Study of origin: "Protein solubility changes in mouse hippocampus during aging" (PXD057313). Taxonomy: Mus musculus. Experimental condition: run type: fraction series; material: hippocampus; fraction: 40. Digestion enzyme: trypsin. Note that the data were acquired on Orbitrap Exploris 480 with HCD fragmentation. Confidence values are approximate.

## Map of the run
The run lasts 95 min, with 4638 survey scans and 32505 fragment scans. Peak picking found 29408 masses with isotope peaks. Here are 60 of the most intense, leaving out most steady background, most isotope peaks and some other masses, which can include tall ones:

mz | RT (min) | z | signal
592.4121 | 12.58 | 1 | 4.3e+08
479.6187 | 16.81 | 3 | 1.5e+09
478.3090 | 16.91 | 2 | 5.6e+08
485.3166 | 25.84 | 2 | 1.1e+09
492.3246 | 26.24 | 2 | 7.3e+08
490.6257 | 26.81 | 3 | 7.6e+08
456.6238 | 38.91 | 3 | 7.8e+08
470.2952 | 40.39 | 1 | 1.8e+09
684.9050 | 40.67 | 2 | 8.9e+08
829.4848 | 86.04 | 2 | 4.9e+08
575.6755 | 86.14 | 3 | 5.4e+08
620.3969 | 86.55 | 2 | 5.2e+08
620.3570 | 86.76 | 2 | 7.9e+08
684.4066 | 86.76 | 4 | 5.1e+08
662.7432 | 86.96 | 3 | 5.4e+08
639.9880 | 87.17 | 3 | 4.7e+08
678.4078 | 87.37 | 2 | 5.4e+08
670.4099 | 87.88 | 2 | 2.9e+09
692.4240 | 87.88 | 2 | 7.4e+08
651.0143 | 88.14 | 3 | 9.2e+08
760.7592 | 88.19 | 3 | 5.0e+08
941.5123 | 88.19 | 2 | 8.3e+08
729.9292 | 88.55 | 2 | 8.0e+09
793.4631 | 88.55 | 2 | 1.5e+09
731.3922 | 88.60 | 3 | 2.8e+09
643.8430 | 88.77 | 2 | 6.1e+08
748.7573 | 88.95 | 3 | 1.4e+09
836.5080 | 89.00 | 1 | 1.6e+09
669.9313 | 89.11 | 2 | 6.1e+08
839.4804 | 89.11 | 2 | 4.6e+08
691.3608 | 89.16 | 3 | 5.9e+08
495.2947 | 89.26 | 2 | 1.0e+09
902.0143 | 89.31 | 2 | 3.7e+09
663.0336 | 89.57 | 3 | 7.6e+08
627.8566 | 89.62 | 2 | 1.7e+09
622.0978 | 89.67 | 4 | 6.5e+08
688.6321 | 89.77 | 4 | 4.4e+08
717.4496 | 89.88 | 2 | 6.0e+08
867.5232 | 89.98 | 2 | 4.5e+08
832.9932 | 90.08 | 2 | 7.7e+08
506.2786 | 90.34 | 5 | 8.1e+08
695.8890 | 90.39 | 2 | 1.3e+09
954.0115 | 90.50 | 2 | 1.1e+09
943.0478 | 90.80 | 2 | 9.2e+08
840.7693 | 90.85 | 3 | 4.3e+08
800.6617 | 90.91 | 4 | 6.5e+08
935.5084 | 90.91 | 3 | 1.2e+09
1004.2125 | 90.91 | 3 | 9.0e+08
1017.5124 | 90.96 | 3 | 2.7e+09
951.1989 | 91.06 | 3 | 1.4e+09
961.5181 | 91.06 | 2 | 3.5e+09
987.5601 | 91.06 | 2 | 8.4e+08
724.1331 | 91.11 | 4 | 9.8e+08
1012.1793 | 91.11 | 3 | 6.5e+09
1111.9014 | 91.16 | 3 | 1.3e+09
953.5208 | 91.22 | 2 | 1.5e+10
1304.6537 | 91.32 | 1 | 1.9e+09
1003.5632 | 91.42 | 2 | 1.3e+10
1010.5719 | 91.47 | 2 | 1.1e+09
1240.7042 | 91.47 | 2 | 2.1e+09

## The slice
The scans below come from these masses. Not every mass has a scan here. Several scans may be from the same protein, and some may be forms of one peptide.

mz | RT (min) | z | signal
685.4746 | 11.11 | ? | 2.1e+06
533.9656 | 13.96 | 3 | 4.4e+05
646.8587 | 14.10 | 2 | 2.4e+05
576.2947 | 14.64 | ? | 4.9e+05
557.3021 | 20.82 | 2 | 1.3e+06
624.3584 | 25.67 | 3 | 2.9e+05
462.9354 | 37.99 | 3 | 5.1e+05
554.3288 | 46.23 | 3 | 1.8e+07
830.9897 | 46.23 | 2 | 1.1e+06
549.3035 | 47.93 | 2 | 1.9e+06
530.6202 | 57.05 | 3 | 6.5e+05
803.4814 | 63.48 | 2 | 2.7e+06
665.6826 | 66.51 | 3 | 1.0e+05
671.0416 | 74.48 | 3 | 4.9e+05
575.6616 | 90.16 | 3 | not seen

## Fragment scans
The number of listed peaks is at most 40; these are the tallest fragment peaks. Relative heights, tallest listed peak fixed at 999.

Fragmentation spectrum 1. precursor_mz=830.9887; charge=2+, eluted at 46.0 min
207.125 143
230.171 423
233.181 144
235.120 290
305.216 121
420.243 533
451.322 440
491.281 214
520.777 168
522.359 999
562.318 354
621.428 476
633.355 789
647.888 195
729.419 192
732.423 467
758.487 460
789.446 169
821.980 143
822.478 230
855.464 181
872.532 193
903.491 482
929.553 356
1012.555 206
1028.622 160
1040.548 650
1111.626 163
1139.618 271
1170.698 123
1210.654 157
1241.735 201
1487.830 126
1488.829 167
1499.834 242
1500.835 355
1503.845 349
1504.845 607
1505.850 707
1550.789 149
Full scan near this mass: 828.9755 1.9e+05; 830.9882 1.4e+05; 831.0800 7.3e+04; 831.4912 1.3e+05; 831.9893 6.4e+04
Fragment assignments: y1 +K(tmtpro) 451.322; y2 +A 522.359; y3 +V 621.428; y4 +H 758.487; y5 +N 872.532; y6 +G 929.553; y7 +V 1028.622; y9 +AA 1170.698; y10 +A 1241.735; b1 +(tmtpro)-D 420.243; b2 +A 491.281; b3 +A 562.318; b4 +A 633.355; b5 +V 732.423; b6 +G 789.446; b7 +N 903.491; b8 +H 1040.548; b8 2+ 520.777; b9 +V 1139.618; b10 +A 1210.654; a8 1012.555; a9 1111.626; precursor-H2O 2+ 821.980; precursor-NH3 2+ 822.478; intact tag 305.216
Best hit: (tmtpro)-DAAAVGNHVAK(tmtpro), firm, 99%

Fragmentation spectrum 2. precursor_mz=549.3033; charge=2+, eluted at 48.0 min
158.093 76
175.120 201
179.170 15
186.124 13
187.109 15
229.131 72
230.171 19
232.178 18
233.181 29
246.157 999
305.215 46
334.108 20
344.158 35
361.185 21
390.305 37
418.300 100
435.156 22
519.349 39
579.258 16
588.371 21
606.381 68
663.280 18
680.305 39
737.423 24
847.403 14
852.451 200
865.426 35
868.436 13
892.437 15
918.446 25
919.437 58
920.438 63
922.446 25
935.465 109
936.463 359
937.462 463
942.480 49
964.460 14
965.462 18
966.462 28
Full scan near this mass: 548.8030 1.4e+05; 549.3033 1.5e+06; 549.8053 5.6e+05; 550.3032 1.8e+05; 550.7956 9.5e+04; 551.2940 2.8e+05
Fragment assignments: y1 +R 175.120; y2 +A 246.157; y3 +D 361.185; y5 +SM 579.258; y6 +T 680.305; b1 +(tmtpro)-I 418.300; b2 +T 519.349; b3 +S 606.381; b4 +M 737.423; b5 +D 852.451; y1-NH3 158.093; y2-NH3 229.131; y3-NH3 344.158; y6-NH3 663.280; b3-H2O 588.371; a1 390.305; int(SMD) 334.108; int(TSMD) 435.156; intact tag 305.215
Best hit: (tmtpro)-ITSMDAR, firm, 99%

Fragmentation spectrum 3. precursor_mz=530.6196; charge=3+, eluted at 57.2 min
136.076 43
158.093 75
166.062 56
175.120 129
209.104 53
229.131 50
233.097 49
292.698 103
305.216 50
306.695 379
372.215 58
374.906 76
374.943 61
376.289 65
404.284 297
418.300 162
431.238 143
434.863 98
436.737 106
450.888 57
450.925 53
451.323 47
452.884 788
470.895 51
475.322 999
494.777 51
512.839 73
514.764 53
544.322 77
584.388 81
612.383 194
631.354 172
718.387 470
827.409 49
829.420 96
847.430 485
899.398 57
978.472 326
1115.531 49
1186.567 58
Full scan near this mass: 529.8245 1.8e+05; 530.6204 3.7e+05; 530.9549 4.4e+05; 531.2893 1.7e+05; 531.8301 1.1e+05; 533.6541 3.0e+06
Fragment assignments: y1 +R 175.120; y4 +GQA 431.238; y5 +L 544.322; y6 +S 631.354; y7 +S 718.387; y8 +E 847.430; y9 +M 978.472; y10 +H 1115.531; y11 +A 1186.567; b1 +(tmtpro)-V 404.284; b2 +A 475.322; b3 +H 612.383; b3 2+ 306.695; b4 2+ +M 372.215; b5 2+ +E 436.737; y1-NH3 158.093; y2-NH3 229.131; y8-H2O 829.420; b7-H2O 2+ 514.764; a1 376.289; a3 584.388; int(AH) 209.104; intact tag 305.216
Best hit: (tmtpro)-VAHMESSLGQAR, firm, 99%

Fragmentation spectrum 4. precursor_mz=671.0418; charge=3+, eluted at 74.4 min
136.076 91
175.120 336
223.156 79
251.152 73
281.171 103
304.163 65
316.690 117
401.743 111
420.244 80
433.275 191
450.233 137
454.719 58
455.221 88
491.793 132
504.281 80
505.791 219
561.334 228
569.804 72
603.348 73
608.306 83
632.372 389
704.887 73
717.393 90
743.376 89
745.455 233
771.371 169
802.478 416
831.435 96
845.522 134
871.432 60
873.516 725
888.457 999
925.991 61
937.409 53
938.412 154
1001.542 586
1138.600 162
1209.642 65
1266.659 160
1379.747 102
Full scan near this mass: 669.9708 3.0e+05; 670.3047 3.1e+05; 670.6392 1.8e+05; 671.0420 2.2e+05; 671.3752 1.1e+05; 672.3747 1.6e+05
Fragment assignments: y1 +R 175.120; y2 +E 304.163; y4 +TV 504.281; y5 +V 603.348; y6 +N 717.393; y7 +N 831.435; y8 +G 888.457; y9 +L 1001.542; y10 +H 1138.600; y10 2+ 569.804; y11 +A 1209.642; y12 +G 1266.659; y13 +L 1379.747; b1 +(tmtpro)-Q 433.275; b2 +Q 561.334; b3 +A 632.372; b4 +L 745.455; b5 +G 802.478; b6 +A 873.516; b7 2+ +H 505.791; b11 2+ 704.887; y8-NH3 871.432; a6 845.522; int(HL-CO) 223.156; int(HL) 251.152
Best hit: (tmtpro)-QQALGAHLGNNVTVER, firm, 99%

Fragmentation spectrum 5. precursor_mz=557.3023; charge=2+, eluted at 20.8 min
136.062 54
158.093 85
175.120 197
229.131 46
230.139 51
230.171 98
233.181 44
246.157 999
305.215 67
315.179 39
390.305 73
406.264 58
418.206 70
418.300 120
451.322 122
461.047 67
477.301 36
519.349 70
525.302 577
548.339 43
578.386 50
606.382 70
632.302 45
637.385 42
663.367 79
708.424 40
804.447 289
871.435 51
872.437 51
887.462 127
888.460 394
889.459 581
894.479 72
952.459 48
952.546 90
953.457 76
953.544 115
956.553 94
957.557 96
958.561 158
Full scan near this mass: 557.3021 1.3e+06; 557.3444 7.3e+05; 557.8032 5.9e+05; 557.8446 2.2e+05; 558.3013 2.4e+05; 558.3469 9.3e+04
Against scan 2, the neutral mass is about 16.00 Da heavier. Shared peaks include that scan's b1, b2, b3, y1 and y2.
Fragment assignments: y1 +R 175.120; y2 +A 246.157; b1 +(tmtpro)-I 418.300; b2 +T 519.349; b3 +S 606.382; y1-NH3 158.093; y2-NH3 229.131; y6-CH4SO 632.302; b5-CH4SO 804.447; a1 390.305; a3 578.386; precursor-CH4SO 2+ 525.302; intact tag 305.215
Best hit: (tmtpro)-ITSM(ox)DAR, firm, 98%

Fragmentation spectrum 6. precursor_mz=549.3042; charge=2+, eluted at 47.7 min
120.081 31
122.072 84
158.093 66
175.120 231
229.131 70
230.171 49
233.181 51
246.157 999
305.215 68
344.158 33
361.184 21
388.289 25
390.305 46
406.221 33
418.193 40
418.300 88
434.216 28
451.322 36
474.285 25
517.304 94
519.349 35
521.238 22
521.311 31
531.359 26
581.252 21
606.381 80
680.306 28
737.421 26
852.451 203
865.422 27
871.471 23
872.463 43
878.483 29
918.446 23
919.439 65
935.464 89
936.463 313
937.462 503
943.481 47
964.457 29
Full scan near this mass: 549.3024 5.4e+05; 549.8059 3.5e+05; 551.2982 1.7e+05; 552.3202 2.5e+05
Same precursor as scan 2 and at about the same time. The peaks in common include that scan's b2, b3, b4, b5, y1, y2, y3 and y6.
Fragment assignments: y1 +R 175.120; y2 +A 246.157; y3 +D 361.184; y6 +TSM 680.306; b1 +(tmtpro)-I 418.300; b2 +T 519.349; b3 +S 606.381; b4 +M 737.421; b5 +D 852.451; y1-NH3 158.093; y2-NH3 229.131; y3-NH3 344.158; a1 390.305; intact tag 305.215
Best hit: (tmtpro)-ITSMDAR, firm, 99%

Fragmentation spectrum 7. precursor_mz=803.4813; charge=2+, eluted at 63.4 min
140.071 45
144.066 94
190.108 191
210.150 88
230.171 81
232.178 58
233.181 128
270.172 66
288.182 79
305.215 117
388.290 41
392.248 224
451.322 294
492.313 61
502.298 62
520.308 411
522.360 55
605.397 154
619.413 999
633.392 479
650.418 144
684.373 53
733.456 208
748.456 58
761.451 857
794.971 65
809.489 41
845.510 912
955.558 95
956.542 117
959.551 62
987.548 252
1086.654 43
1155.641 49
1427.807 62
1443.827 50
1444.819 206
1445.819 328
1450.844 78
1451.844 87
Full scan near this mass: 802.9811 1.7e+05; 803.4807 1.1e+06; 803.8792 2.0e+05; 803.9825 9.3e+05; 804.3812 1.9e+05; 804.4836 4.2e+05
Fragment assignments: y1 +K(tmtpro) 451.322; y2 +A 522.360; y3 +P 619.413; y4 +E 748.456; y5 +P 845.510; y7 +LQ 1086.654; b1 +(tmtpro)-S 392.248; b2 +Q 520.308; b3 +L 633.392; b4 +Q 761.451; b6 +PE 987.548; b8 +PA 1155.641; y6-H2O 955.558; y6-NH3 956.542; b2-H2O 502.298; a2 492.313; a3 605.397; a4 733.456; a6 959.551; precursor-NH3 2+ 794.971; intact tag 305.215
Best hit: (tmtpro)-SQLQPEPAK(tmtpro), firm, 99%

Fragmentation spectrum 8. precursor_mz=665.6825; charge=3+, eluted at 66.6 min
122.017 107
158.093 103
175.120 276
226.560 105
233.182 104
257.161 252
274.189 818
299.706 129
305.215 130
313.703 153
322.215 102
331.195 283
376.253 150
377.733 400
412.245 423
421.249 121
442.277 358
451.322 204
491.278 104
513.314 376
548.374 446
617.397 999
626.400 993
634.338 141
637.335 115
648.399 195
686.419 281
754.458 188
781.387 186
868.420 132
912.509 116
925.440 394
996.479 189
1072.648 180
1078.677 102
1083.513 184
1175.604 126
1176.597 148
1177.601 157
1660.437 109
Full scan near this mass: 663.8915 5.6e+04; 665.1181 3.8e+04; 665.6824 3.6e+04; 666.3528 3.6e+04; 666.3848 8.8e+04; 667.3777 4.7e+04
Fragment assignments: y1 +R 175.120; y2 +V 274.189; y5 +FTD 637.335; y7 +GS 781.387; y8 +S 868.420; y9 +G 925.440; y10 +A 996.479; y11 +S 1083.513; b1 +(tmtpro)-H 442.277; b2 +A 513.314; b2 2+ 257.161; b3 +L 626.400; b3 2+ 313.703; b4 +Q 754.458; b4 2+ 377.733; b5 2+ +S 421.249; y1-NH3 158.093; b5-H2O 2+ 412.245; b7-H2O 2+ 491.278; intact tag 305.215
Best hit: (tmtpro)-HALQSASAGSGSFTDVR, firm, 99%

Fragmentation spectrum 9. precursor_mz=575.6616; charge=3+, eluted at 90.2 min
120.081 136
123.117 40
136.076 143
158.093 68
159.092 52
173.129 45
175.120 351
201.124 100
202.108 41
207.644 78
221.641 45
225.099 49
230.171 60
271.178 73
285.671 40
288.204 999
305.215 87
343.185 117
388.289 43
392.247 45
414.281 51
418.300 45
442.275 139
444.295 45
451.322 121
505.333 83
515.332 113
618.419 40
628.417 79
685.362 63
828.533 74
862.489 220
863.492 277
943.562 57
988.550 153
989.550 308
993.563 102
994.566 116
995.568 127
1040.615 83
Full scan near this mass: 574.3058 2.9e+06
Fragment assignments: y1 +R 175.120; y2 +I 288.204; y4 +GV 444.295; y5 +A 515.332; y6 +I 628.417; y8 +SL 828.533; y9 +D 943.562; y10 +P 1040.615; b1 +(tmtpro)-H 442.275; b1 2+ 221.641; b2 2+ +Q 285.671; b3 +D 685.362; b3 2+ 343.185; y1-NH3 158.093; y2-NH3 271.178; a1 414.281; int(SL-CO) 173.129; int(SL) 201.124; intact tag 305.215
Best hit: (tmtpro)-HQDPDSLIAGVIR, firm, 99%

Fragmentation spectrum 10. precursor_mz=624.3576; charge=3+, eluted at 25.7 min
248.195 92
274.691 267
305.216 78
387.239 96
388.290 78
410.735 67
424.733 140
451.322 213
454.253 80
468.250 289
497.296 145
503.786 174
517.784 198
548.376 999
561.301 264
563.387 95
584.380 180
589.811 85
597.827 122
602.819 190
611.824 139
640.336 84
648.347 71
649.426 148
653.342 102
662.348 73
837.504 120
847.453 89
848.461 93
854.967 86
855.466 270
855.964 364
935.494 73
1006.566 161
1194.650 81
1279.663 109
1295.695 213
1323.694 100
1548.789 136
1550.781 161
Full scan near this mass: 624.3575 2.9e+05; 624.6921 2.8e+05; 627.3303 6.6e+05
Fragment assignments: y1 +K(tmtpro) 451.322; y2 +P 548.376; y2 2+ 274.691; y3 +T 649.426; y5 +ST 837.504; b5 848.461; b5 2+ 424.733; b6 +S 935.494; b6 2+ 468.250; b7 2+ +V 517.784; b8 2+ +S 561.301; b9 2+ +T 611.824; b10 +T 1323.694; b10 2+ 662.348; b9-H2O 2+ 602.819; b10-H2O 2+ 653.342; a10 1295.695; intact tag 305.216
Best hit: (tmtpro)-RGNSESVSTTPK(tmtpro), firm, 99%

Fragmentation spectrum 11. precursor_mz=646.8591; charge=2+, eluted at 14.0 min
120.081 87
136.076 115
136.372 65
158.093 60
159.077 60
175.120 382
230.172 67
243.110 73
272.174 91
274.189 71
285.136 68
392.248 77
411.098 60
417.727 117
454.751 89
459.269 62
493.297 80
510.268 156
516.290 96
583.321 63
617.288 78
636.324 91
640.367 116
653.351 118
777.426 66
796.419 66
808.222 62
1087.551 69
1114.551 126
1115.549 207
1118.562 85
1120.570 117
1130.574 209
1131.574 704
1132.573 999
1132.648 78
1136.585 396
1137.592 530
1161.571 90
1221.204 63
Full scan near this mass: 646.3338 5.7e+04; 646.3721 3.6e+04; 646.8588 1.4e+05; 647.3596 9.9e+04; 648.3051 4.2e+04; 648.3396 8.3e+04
Fragment assignments: y1 +R 175.120; y2 +V 274.189; y4 +GQ 459.269; y5 +G 516.290; y6 +H 653.351; b1 +(tmtpro)-S 392.248; b2 +T 493.297; b3 +F 640.367; b4 +H 777.426; b5 2+ +G 417.727; b7 2+ +GQ 510.268; y1-NH3 158.093; y6-NH3 636.324; int(GGQ) 243.110; immonium F 120.081
Best hit: (tmtpro)-STFHGGQVR, firm, 99%

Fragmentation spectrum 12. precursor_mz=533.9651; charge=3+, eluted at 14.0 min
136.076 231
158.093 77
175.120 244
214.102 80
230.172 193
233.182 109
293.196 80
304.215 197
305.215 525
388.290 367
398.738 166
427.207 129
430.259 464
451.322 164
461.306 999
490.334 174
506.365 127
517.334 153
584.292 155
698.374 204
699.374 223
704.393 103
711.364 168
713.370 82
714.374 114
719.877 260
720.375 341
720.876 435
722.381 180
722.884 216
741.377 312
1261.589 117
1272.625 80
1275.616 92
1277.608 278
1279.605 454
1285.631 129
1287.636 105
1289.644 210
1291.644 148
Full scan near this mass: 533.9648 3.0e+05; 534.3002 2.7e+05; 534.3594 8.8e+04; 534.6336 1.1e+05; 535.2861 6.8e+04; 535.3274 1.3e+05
Fragment assignments: y1 +K(tmtpro) 451.322; y2 2+ +R 304.215; y4 2+ +HD 430.259; b4 741.377; immonium Y 136.076; intact tag 305.215
Best hit: (tmtpro)-GYTDHDRK(tmtpro), speculative, 25%; else (tmtpro)-FDSSHDRK(tmtpro), speculative, 10%; else anything else, fair, 65%
Another sequence also explains some of the peaks.

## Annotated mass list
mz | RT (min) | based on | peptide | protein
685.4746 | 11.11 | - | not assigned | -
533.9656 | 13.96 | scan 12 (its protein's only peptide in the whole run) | (tmtpro)-GYTDHDRK(tmtpro) (only a guess) | Pde2a, if the peptide is right (rests on one peptide)
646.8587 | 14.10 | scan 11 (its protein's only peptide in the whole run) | (tmtpro)-STFHGGQVR | Mark4 (rests on one peptide)
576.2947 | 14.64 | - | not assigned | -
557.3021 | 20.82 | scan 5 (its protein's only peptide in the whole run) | (tmtpro)-ITSM(ox)DAR | Cntn3 (rests on one peptide)
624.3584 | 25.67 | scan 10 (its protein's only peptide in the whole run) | (tmtpro)-RGNSESVSTTPK(tmtpro) | Nvl (rests on one peptide)
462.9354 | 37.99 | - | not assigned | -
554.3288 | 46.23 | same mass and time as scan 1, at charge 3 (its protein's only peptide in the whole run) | (tmtpro)-DAAAVGNHVAK(tmtpro) | Nae1 (rests on one peptide)
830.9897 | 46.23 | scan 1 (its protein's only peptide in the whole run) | (tmtpro)-DAAAVGNHVAK(tmtpro) | Nae1 (rests on one peptide)
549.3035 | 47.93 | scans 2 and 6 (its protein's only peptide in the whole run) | (tmtpro)-ITSMDAR | Cntn3 (rests on one peptide)
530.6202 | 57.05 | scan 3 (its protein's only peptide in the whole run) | (tmtpro)-VAHMESSLGQAR | Nes (rests on one peptide)
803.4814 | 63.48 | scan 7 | (tmtpro)-SQLQPEPAK(tmtpro) | Erc2
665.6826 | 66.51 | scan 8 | (tmtpro)-HALQSASAGSGSFTDVR | Fn1
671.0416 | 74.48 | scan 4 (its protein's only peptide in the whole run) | (tmtpro)-QQALGAHLGNNVTVER | Ccp110 (rests on one peptide)
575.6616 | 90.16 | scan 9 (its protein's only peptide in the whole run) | (tmtpro)-HQDPDSLIAGVIR | Tbc1d17 (rests on one peptide)